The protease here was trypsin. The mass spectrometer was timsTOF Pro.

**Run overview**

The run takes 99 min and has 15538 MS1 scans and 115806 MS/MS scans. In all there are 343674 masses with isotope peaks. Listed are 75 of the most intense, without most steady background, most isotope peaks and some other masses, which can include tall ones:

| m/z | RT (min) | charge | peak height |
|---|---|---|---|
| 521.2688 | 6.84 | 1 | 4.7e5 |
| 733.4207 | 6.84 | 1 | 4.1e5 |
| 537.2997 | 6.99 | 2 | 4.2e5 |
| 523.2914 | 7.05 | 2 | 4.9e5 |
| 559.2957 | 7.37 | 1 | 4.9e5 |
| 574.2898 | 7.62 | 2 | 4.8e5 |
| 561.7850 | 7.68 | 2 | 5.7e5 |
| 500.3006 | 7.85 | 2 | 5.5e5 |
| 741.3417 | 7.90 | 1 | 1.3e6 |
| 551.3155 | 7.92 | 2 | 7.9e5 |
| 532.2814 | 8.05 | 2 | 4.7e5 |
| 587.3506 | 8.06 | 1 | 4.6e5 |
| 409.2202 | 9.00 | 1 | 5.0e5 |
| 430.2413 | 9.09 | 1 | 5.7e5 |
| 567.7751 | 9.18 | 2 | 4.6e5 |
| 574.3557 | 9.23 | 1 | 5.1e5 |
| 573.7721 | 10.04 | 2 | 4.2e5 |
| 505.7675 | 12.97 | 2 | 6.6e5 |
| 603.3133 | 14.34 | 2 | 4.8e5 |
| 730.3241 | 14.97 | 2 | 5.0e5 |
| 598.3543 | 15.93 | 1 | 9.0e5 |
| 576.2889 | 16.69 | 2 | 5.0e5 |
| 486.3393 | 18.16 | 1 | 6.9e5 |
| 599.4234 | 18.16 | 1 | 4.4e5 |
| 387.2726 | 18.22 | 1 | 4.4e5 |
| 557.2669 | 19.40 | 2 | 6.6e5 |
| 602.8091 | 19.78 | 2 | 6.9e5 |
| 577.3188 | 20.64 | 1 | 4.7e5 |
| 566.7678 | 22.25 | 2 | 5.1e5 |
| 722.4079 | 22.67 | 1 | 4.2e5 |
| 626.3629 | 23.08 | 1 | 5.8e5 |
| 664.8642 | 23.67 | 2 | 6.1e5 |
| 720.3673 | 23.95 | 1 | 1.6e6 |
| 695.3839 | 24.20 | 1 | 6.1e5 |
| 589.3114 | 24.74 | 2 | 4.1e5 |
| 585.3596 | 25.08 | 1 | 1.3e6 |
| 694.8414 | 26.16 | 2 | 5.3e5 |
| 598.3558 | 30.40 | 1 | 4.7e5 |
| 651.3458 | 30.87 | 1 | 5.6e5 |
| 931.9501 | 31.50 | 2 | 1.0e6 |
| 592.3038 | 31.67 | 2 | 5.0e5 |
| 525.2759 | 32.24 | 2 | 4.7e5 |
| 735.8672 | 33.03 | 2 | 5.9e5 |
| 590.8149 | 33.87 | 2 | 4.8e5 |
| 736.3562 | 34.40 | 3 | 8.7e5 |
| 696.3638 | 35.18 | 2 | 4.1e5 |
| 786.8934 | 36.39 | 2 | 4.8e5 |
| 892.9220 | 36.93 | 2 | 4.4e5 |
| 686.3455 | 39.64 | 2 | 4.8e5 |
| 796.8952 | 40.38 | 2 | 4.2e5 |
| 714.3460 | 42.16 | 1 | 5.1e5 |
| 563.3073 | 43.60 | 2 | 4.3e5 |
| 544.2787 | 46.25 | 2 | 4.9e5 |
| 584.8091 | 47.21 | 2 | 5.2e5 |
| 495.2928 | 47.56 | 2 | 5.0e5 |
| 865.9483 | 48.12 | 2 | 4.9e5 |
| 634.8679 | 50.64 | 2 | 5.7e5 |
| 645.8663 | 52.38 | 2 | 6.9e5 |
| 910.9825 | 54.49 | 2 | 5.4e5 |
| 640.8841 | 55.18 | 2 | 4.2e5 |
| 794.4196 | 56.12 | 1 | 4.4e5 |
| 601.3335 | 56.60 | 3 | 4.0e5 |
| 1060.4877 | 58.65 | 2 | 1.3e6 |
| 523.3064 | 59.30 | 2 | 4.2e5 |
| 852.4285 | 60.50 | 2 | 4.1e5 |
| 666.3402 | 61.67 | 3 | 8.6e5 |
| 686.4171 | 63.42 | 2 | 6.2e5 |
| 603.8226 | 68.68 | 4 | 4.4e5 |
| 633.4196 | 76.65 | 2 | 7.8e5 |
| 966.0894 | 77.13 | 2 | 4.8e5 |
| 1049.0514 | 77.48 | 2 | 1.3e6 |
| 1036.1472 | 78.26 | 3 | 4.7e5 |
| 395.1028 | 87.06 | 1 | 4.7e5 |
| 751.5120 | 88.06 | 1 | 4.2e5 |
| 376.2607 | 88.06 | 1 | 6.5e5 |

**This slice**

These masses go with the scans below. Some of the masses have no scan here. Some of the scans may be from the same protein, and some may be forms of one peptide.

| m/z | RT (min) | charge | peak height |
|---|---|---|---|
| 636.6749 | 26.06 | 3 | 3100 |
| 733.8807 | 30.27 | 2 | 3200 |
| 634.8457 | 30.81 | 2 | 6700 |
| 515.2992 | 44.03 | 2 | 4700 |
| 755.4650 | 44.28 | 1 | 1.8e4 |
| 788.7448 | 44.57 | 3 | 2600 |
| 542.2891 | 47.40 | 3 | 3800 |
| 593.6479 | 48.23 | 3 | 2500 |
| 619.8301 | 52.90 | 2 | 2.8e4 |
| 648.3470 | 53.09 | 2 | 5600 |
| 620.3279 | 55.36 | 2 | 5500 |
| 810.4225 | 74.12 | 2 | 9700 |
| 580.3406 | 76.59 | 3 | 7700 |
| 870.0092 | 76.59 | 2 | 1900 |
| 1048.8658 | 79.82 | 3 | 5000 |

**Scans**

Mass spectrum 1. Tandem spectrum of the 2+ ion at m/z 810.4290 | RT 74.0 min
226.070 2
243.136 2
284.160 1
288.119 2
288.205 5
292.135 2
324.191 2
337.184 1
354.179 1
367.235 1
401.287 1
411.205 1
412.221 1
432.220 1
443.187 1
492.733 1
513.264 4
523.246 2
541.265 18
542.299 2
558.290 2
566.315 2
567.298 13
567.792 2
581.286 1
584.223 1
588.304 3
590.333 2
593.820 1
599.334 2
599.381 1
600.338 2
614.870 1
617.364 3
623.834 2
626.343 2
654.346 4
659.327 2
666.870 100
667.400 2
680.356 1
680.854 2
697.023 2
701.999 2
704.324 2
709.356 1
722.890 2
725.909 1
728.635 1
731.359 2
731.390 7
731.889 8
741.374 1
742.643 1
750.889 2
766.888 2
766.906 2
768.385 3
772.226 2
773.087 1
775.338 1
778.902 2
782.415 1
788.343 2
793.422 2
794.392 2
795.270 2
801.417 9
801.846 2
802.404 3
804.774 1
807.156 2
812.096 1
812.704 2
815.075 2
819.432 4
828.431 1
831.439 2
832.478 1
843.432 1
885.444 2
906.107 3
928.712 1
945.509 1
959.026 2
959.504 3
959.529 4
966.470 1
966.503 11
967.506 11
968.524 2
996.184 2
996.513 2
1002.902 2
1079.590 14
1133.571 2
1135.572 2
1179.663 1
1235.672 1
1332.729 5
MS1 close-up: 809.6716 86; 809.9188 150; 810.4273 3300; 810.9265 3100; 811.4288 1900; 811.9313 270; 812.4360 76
Fragment assignments:
- y2, 288.205
- y3, 401.287
- y5, 617.364
- y6, 819.432
- y7, 966.503
- y8, 1079.590
- y10, 1235.672
- y11, 1332.729
- y11^2, 666.870
- y12^2, 731.390
- y13^2, 766.906
- b3, 288.119
- b6, 541.265
- b7, 654.346
- b8, 801.417
- y5-NH3, 600.338
- y6-NH3, 802.404
- b6-H2O, 523.246
- a6, 513.264
- internal PGVL, 367.235
- y12^2 13C, 731.889
- y7 13C, 967.506
Putative IDs:
  SAEPGVLFW[Oxidation]DTIIR (confidence 0.90)

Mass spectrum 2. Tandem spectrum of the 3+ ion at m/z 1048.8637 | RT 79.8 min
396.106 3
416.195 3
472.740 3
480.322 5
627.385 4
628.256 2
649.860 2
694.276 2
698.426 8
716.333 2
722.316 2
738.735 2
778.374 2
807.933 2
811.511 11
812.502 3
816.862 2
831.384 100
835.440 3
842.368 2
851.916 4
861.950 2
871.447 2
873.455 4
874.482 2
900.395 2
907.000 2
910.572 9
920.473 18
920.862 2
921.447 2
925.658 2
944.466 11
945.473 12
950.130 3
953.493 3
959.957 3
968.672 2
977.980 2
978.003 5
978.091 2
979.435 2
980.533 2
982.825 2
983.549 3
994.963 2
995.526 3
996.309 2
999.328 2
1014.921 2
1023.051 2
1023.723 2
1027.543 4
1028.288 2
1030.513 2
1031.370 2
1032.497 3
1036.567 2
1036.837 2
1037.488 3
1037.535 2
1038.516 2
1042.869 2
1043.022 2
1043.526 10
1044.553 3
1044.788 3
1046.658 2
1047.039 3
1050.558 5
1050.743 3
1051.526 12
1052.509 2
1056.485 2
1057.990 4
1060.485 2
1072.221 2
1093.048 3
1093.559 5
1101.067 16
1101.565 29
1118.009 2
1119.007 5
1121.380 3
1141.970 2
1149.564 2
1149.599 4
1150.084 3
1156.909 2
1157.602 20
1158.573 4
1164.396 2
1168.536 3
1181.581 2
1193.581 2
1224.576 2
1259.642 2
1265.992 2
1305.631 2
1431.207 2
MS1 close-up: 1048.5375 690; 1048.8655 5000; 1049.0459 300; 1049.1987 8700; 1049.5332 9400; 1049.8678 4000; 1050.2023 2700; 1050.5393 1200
Fragment assignments:
- y8, 831.384
- y8^2, 416.195
- y9, 944.466
- y9^2, 472.740
- y10, 1043.526
- y12, 1305.631
- y16^2, 851.916
- y20^2, 1060.485
- y21^2, 1118.009
- y27^2, 1431.207
- b5, 480.322
- b6, 627.385
- b7, 698.426
- b8, 811.511
- b9, 910.572
- y7-H2O, 716.333
- precursor-H2O^3, 1042.869
- y9 13C, 945.473
Putative IDs:
  LGIPVFAIVDTNSDPSNVDFVIPANDDATK (confidence 0.90)

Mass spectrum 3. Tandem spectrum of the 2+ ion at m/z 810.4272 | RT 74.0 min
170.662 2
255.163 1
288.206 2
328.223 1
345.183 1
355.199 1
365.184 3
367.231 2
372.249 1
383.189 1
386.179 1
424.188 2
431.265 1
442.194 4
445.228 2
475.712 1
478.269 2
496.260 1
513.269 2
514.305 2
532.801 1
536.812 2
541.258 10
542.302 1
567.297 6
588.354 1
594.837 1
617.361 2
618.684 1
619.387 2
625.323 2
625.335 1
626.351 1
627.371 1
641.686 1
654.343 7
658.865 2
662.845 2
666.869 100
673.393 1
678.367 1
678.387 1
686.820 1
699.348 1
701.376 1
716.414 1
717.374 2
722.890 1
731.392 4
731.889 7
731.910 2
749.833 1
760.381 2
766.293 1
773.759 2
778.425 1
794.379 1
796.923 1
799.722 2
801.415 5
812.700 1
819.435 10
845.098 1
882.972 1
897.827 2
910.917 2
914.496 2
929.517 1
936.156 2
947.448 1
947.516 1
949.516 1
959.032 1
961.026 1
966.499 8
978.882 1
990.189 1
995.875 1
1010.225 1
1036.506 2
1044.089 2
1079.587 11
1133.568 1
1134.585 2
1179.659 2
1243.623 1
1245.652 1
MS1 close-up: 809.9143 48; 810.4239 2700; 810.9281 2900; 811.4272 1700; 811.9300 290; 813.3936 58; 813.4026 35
The same precursor as scan 1 and at about the same time. The peaks in common include that scan's b8, y2, y5, y6, y7, y8, y11^2 and y12^2.
Fragment assignments:
- y2, 288.206
- y5, 617.361
- y6, 819.435
- y7, 966.499
- y8, 1079.587
- y11^2, 666.869
- y12^2, 731.392
- b5, 442.194
- b6, 541.258
- b7, 654.343
- b8, 801.415
- y12-NH3^2, 722.890
- b5-H2O, 424.188
- a6, 513.269
- a7, 626.351
- internal TII, 328.223
- internal PGVL, 367.231
- internal EPGV, 383.189
- internal PGVLF, 514.305
- y12^2 13C, 731.889
Putative IDs:
  SAEPGVLFW[Oxidation]DTIIR (confidence 0.90)

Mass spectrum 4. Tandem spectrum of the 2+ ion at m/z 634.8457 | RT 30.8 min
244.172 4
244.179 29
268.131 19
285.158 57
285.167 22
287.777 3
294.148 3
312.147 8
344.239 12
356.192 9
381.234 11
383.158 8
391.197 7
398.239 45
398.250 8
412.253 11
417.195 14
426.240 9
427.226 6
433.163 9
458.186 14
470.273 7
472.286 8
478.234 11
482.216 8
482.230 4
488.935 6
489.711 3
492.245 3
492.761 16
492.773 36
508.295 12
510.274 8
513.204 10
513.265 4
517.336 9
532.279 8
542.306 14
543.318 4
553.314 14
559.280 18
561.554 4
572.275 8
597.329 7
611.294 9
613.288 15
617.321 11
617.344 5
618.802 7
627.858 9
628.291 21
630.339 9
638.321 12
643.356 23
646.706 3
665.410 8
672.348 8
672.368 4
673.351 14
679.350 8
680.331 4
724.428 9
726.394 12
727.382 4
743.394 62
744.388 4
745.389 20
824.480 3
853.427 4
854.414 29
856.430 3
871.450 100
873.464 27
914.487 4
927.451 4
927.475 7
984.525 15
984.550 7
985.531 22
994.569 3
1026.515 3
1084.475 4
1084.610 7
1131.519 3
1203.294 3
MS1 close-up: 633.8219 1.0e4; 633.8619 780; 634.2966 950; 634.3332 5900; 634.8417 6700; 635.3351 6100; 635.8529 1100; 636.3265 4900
Fragment assignments:
- y5, 543.318
- y6, 672.348
- y7, 743.394
- y8, 871.450
- y9, 984.525
- y9^2, 492.773
- y10^2, 542.306
- b3, 285.158
- b4, 398.239
- b6, 597.329
- y8-H2O, 853.427
- y8-NH3, 854.414
- y8-H2O^2, 427.226
- b3-NH3, 268.131
- b5-H2O, 508.295
- internal VIQA, 412.253
Putative IDs:
  ANVIQAEAEVPK (confidence 0.99)

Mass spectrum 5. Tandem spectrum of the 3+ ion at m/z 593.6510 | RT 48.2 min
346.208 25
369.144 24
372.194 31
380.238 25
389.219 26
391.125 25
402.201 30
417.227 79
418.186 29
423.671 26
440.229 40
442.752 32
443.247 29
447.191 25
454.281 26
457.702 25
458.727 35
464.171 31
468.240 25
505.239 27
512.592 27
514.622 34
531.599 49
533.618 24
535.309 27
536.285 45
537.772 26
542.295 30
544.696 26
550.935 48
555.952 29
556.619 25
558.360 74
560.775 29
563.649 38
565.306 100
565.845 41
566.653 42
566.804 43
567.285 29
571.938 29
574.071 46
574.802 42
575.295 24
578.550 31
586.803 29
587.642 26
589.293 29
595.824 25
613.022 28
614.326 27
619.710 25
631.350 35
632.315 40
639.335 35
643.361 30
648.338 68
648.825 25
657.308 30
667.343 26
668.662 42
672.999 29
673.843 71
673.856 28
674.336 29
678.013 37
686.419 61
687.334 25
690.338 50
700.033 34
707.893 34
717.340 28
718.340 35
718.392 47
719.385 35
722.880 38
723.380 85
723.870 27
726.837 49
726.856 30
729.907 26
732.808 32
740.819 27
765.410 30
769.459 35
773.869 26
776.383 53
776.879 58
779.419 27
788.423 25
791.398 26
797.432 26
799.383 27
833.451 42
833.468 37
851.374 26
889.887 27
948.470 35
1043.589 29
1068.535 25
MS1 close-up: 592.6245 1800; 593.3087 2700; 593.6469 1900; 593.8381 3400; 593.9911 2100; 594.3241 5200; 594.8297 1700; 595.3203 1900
Fragment assignments:
- y4, 346.208
- y6, 558.360
- y8, 686.419
- y9, 833.451
- y9^2, 417.227
- y10, 948.470
- y12^2, 574.802
- y13^2, 648.338
- b5, 631.350
- b6, 718.392
- y9-CH4SO, 769.459
- y13-H2O^2, 639.335
- b5-NH3, 614.326
- precursor-H2O^3, 587.642
Putative IDs:
  NKQIFSLDM[Oxidation]GALVAGAK (confidence 0.98)

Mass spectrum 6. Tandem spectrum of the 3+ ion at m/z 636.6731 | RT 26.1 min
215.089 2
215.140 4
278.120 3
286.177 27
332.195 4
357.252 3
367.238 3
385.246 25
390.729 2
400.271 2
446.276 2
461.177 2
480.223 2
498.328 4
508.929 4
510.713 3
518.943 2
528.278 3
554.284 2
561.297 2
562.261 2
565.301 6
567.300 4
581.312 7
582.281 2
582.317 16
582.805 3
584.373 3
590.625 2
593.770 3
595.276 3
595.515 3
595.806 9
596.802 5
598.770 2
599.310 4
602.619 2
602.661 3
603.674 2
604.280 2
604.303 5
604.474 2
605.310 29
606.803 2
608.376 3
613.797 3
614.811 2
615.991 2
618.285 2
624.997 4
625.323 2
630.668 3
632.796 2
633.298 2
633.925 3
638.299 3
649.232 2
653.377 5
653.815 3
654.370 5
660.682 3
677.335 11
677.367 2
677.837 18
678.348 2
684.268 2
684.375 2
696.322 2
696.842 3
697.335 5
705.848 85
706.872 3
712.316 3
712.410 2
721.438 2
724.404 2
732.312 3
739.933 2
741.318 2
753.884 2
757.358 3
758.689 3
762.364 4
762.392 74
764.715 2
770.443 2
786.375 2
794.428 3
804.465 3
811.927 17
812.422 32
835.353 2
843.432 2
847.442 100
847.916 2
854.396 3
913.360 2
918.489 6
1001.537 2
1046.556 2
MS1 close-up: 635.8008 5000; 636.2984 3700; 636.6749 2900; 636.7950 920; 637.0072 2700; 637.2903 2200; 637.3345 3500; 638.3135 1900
Fragment assignments:
- y13^2, 677.335
- y14^2, 705.848
- y15^2, 762.392
- y17^2, 847.442
- y17^3, 565.301
- b2, 215.140
- b4, 385.246
- b5, 498.328
- y14-H2O^2, 696.842
- y14-NH3^2, 697.335
- y15-NH3^2, 753.884
- b4-H2O, 367.238
- a4, 357.252
- precursor-H2O^3, 630.668
- y13^2 13C, 677.837
Putative IDs:
  ITGLIGSIYTGNVTGGEQK (confidence 0.40)

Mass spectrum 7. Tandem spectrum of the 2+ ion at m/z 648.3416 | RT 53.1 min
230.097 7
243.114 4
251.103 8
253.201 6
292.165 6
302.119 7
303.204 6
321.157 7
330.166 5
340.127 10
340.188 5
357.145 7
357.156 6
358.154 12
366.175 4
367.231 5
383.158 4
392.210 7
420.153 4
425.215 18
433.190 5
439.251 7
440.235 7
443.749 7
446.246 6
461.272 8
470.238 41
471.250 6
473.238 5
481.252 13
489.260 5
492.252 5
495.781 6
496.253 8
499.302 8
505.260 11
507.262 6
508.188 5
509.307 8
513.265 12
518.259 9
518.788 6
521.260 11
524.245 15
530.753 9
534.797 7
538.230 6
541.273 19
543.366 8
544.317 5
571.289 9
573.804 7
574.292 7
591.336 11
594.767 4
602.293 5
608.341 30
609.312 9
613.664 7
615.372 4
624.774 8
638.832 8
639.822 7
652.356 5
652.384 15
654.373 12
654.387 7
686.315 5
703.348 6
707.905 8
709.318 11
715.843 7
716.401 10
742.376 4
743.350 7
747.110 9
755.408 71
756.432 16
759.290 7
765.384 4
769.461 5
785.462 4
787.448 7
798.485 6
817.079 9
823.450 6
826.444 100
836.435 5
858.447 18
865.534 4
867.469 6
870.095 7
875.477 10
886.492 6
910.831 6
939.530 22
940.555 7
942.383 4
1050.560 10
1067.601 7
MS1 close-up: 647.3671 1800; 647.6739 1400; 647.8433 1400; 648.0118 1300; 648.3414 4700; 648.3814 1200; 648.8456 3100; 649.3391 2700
Fragment assignments:
- y6, 608.341
- y7, 755.408
- y8, 826.444
- y9, 939.530
- y10, 1067.601
- b3, 357.156
- b4, 470.238
- b5, 541.273
- y9-H2O^2, 461.272
- y10-NH3, 1050.560
- b3-NH3, 340.127
- b5-NH3, 524.245
- precursor-NH3^2, 639.822
Putative IDs:
  [Carbamidomethyl]-GNQLAFGSFGIK (confidence 0.35)

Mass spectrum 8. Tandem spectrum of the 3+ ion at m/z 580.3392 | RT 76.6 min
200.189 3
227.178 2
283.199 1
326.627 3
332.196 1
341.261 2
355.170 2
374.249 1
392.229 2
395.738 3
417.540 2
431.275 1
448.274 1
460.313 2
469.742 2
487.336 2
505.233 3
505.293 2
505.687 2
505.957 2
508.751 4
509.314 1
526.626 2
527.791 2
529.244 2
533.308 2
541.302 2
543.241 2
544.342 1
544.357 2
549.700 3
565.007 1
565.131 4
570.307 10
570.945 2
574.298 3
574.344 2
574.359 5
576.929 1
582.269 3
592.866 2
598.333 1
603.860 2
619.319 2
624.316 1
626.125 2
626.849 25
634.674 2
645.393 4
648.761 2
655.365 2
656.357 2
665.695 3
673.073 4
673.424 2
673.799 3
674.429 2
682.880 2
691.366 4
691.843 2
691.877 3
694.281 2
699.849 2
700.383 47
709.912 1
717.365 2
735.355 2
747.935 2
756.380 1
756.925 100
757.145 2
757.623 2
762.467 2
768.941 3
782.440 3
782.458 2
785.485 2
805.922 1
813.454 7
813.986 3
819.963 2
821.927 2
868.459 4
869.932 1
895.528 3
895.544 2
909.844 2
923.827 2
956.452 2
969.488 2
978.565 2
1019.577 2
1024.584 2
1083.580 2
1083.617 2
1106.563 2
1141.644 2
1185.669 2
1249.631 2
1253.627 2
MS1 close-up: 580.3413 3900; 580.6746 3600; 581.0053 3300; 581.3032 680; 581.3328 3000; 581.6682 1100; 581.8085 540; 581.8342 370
Fragment assignments:
- y4, 332.196
- y6, 544.342
- y7, 645.393
- y8, 782.458
- y9, 895.544
- y9^2, 448.274
- y10, 1024.584
- y11^2, 570.307
- y12^2, 626.849
- y13^2, 700.383
- y14^2, 756.925
- y15^2, 813.454
- b2, 227.178
- b4, 487.336
- b10^2, 598.333
- y13-H2O^2, 691.366
- y13-NH3^2, 691.877
- precursor-H2O^3, 574.344
- internal FIDE, 505.233
Putative IDs:
  IILFIDEIHTLVGAGK (confidence 0.99)

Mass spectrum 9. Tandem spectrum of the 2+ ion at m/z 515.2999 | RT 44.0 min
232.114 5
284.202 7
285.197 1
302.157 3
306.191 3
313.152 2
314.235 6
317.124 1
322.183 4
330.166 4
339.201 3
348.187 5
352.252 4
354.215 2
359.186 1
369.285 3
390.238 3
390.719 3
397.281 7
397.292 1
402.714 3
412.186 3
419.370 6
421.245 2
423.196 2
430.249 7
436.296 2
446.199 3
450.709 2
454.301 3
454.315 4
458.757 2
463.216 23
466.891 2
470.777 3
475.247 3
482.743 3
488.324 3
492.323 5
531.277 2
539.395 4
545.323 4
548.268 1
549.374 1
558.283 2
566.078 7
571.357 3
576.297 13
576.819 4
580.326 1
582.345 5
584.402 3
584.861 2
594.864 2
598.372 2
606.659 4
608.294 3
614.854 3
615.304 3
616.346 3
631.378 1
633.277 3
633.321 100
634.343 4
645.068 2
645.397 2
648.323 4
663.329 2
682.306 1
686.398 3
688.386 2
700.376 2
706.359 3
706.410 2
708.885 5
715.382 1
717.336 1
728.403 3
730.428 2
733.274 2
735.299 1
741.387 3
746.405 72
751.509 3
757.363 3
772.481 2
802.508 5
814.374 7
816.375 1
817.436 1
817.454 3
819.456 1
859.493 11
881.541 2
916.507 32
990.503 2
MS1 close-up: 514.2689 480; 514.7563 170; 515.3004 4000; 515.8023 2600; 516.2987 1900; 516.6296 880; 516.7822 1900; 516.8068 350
Fragment assignments:
- y4, 348.187
- y5, 463.216
- y5^2, 232.114
- y6, 576.297
- y7, 633.321
- y8, 746.405
- y9, 859.493
- y9^2, 430.249
- y10, 916.507
- y10^2, 458.757
- b3, 284.202
- b4, 397.281
- b5, 454.301
- y6-H2O, 558.283
- y7-H2O, 615.304
- y8-H2O, 728.403
- y9-H2O^2, 421.245
- b5-H2O, 436.296
- b6-H2O, 549.374
- a4, 369.285
Putative IDs:
  IGIIGLN[Deamidated]GSGK (confidence 0.99)

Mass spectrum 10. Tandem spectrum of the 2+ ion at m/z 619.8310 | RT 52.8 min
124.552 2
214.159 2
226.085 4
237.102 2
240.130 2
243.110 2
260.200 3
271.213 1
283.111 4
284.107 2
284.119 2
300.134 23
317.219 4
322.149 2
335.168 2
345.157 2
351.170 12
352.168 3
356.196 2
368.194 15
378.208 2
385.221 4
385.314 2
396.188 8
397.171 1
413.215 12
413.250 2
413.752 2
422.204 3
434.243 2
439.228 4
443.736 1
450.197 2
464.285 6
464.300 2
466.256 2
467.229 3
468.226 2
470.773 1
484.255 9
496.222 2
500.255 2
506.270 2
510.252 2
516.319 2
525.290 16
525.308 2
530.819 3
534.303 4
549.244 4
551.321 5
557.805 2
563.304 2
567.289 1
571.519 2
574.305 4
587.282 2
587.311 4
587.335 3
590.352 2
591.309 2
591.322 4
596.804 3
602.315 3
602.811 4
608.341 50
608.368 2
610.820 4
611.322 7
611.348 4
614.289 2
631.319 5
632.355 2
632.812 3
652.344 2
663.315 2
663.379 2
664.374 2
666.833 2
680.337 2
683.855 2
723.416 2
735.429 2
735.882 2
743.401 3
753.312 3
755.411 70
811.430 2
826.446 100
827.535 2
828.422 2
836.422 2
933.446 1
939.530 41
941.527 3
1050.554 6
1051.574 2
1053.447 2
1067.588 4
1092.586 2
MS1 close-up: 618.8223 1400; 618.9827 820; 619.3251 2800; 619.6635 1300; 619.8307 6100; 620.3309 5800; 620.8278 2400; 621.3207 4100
Fragment assignments:
- y2, 260.200
- y3, 317.219
- y4, 464.285
- y5, 551.321
- y6, 608.341
- y7, 755.411
- y7^2, 378.208
- y8, 826.446
- y9, 939.530
- y10, 1067.588
- y10^2, 534.303
- y11^2, 591.322
- b3, 300.134
- b4, 413.215
- b5, 484.255
- b6, 631.319
- y6-NH3, 591.309
- y10-NH3, 1050.554
- y10-H2O^2, 525.290
- b4-NH3, 396.188
- b5-NH3, 467.229
- b6-NH3, 614.289
- a4, 385.221
- precursor-H2O^2, 610.820
- precursor-NH3^2, 611.322
- internal NQ, 243.110
- internal NQL, 356.196
Putative IDs:
  GNQLAFGSFGIK (confidence 0.99)

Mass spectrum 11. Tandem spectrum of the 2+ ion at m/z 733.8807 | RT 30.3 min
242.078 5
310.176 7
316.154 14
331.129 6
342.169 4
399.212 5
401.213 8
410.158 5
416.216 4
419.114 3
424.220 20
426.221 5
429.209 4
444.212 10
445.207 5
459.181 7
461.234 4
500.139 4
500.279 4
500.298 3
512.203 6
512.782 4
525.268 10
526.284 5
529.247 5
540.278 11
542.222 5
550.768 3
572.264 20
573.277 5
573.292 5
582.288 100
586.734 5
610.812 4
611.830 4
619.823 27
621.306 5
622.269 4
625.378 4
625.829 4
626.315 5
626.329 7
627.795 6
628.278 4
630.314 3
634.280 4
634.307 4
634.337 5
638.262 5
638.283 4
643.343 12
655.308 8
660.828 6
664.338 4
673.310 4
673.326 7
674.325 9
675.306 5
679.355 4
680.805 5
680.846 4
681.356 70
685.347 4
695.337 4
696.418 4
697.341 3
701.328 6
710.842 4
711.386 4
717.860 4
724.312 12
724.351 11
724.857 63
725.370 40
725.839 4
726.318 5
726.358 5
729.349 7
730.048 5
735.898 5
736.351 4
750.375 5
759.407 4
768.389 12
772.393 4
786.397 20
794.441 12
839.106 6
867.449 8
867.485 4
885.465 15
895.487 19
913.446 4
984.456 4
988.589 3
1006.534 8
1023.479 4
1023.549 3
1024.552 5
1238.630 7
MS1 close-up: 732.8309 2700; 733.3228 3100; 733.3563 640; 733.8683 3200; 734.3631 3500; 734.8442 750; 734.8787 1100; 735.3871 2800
Fragment assignments:
- y2, 310.176
- y3, 424.220
- y4, 525.268
- y5, 582.288
- y6, 681.356
- y7, 794.441
- y8, 895.487
- y9, 1023.549
- y12, 1238.630
- y12^2, 619.823
- b3, 316.154
- b5, 444.212
- b6, 572.264
- b7, 673.310
- b8, 786.397
- b9, 885.465
- b13^2, 643.343
- y6-NH3, 664.338
- y9-NH3, 1006.534
- y12-H2O^2, 610.812
- b7-H2O, 655.308
- b8-H2O, 768.389
- b9-H2O, 867.449
- b13-H2O^2, 634.337
- a5, 416.216
- precursor-NH3^2, 725.370
- internal GTNK, 401.213
Putative IDs:
  IDSGAQTIVGTNKY (confidence 0.99)

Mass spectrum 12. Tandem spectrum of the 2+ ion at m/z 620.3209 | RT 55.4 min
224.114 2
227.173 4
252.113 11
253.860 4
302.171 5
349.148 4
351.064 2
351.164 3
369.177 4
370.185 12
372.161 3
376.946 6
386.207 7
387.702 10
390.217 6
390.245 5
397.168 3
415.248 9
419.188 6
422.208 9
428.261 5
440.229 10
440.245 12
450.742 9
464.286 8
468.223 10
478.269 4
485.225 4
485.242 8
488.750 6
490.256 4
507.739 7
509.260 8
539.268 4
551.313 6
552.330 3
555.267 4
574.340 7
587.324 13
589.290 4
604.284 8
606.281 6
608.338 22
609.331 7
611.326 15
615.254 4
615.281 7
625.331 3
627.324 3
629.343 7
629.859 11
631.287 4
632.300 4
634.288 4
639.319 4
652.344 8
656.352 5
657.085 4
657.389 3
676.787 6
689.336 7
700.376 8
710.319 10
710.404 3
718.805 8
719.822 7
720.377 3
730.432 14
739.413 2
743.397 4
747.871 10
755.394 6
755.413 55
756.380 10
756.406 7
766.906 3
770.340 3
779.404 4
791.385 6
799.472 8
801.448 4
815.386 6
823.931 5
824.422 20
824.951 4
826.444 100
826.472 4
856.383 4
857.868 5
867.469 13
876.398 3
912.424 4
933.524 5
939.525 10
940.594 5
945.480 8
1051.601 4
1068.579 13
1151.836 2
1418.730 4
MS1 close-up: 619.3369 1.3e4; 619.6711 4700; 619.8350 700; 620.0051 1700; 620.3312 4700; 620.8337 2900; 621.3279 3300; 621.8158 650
Against scan 10, the neutral mass is about 0.98 Da heavier. Recurring here: that scan's y4, y5, y6, y7, y8 and y9. Moved by the same mass: scan 10's b5 to 485.242, b6 to 632.300, y10 to 1068.579.
Fragment assignments:
- y4, 464.286
- y5, 551.313
- y6, 608.338
- y7, 755.413
- y8, 826.444
- y9, 939.525
- y10, 1068.579
- b5, 485.242
- b6, 632.300
- b7, 689.336
- b4-NH3, 397.168
- b6-NH3, 615.281
- precursor-H2O^2, 611.326
- internal GSFG, 349.148
Putative IDs:
  GNQ[Deamidated]LAFGSFGIK (confidence 0.90)
  GN[Deamidated]QLAFGSFGIK (confidence 0.10)
Same sequence; the site is what is uncertain.

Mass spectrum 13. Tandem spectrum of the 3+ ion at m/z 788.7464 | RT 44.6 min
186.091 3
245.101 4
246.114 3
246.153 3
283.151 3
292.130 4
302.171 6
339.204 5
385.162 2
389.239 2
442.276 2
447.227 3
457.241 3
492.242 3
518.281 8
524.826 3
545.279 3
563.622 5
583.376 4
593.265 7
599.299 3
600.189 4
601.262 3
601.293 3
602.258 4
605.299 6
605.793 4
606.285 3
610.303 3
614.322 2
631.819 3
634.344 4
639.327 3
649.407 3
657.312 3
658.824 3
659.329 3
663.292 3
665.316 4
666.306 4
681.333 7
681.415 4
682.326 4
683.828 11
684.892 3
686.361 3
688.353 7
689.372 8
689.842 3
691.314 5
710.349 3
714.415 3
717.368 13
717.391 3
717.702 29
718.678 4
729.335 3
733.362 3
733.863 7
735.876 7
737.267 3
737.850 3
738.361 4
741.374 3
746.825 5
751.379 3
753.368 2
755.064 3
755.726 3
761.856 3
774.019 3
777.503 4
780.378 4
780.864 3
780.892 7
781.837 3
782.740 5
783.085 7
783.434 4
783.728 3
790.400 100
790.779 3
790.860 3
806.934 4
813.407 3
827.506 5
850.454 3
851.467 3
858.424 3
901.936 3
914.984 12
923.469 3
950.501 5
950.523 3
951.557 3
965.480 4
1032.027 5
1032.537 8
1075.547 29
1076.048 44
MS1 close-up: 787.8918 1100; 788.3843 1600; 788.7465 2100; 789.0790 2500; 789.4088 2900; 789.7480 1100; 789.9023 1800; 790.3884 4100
Fragment assignments:
- y5, 649.407
- y6, 777.503
- y14^2, 806.934
- y15^2, 850.454
- y16^2, 914.984
- y17^2, 950.501
- y18^2, 1032.027
- y18^3, 688.353
- y19^2, 1075.547
- y19^3, 717.368
- y20^3, 755.064
- b3, 302.171
- b6, 665.316
- b11^2, 602.258
- b16^2, 858.424
- b18^2, 965.480
- b4-H2O, 447.227
- b11-H2O^2, 593.265
- precursor-H2O^3, 782.740
- precursor-NH3^3, 783.085
- y19^3 13C, 717.702
- y18^2 13C, 1032.537
- y19^2 13C, 1076.048
Putative IDs:
  TISYAESHDQALVGDKTIIFR (confidence 0.99)

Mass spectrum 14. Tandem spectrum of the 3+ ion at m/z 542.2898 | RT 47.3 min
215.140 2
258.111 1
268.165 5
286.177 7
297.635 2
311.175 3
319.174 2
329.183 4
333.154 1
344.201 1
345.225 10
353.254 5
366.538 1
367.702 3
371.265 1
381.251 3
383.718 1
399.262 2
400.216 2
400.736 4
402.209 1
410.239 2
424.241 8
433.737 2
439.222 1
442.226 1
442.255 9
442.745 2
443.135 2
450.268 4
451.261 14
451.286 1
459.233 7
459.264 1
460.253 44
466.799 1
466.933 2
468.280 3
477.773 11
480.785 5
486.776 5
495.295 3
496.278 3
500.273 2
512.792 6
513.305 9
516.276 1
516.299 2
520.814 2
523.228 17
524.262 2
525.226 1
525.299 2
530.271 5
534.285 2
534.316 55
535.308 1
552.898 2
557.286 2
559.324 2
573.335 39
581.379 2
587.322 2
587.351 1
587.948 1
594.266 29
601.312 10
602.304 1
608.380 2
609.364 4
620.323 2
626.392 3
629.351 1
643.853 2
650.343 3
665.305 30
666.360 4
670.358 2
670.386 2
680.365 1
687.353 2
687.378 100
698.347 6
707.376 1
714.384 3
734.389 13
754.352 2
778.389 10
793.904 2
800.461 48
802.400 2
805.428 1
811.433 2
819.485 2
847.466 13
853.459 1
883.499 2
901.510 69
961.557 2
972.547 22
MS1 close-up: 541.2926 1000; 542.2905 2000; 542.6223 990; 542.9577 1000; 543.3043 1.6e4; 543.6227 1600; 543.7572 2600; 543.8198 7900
Fragment assignments:
- y3, 319.174
- y5, 523.228
- y6, 594.266
- y6^2, 297.635
- y7, 665.305
- y7^2, 333.154
- y8, 778.389
- b5, 587.322
- b6, 734.389
- b6^2, 367.702
- b7, 847.466
- b7^2, 424.241
- b8^2, 480.785
- b9^2, 516.299
- y4-CH4SO, 402.209
- y5-CH4SO, 459.233
- y6-CH4SO, 530.271
- y8-CH4SO, 714.384
- y13-H2O^2, 666.360
- b4-CH4SO, 410.239
- a5, 559.324
Putative IDs:
  M[Oxidation]KPTLFLLAAGM[Oxidation]GSR (confidence 0.99)

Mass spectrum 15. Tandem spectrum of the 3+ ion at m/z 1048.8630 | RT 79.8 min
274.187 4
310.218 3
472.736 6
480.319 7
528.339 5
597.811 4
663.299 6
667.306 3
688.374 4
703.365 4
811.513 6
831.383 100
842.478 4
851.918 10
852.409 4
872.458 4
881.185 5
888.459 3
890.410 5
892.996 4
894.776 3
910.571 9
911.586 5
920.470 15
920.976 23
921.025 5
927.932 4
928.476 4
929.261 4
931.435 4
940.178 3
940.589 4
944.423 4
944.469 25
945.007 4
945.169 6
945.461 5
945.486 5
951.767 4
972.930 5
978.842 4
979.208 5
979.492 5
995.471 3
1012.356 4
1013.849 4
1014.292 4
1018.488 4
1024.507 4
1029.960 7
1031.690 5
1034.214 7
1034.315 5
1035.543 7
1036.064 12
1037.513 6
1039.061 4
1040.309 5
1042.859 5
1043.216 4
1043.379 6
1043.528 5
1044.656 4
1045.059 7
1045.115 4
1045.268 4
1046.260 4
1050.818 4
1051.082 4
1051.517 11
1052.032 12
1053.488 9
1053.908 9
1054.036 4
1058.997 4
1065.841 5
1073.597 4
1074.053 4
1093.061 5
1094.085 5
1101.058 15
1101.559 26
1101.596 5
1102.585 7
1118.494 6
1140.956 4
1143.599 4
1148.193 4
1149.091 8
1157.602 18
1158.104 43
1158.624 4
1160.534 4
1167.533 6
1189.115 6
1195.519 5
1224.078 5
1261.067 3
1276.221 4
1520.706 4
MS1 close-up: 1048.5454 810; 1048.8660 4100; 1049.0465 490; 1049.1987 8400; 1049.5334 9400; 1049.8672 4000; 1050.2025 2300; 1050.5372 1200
Same precursor as scan 2 and at about the same time. Recurring here: scan 2's b5, b8, b9, y8, y9, y9^2, y10 and y16^2.
Fragment assignments:
- y6, 663.299
- y8, 831.383
- y9, 944.469
- y9^2, 472.736
- y10, 1043.528
- y16^2, 851.918
- y22^2, 1167.533
- y23^2, 1224.078
- b5, 480.319
- b8, 811.513
- b9, 910.571
- y18-NH3^2, 944.423
- precursor-H2O^3, 1042.859
Putative IDs:
  LGIPVFAIVDTNSDPSNVDFVIPANDDATK (confidence 0.90)

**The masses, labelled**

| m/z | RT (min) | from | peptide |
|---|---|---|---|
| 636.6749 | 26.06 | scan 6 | ITGLIGSIYTGNVTGGEQK (only a guess) |
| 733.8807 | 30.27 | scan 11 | IDSGAQTIVGTNKY |
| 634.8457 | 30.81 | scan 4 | ANVIQAEAEVPK |
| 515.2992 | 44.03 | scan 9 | IGIIGLN[Deamidated]GSGK |
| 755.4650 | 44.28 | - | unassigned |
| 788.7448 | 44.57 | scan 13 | TISYAESHDQALVGDKTIIFR |
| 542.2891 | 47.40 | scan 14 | M[Oxidation]KPTLFLLAAGM[Oxidation]GSR |
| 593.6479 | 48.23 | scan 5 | NKQIFSLDM[Oxidation]GALVAGAK |
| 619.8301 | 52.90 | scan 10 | GNQLAFGSFGIK |
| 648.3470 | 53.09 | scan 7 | [Carbamidomethyl]-GNQLAFGSFGIK (only a guess) |
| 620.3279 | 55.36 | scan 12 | GNQ[Deamidated]LAFGSFGIK (site uncertain) |
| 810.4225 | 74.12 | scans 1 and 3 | SAEPGVLFW[Oxidation]DTIIR |
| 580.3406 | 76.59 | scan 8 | IILFIDEIHTLVGAGK |
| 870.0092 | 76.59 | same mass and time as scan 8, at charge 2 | IILFIDEIHTLVGAGK |
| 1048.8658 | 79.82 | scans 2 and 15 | LGIPVFAIVDTNSDPSNVDFVIPANDDATK |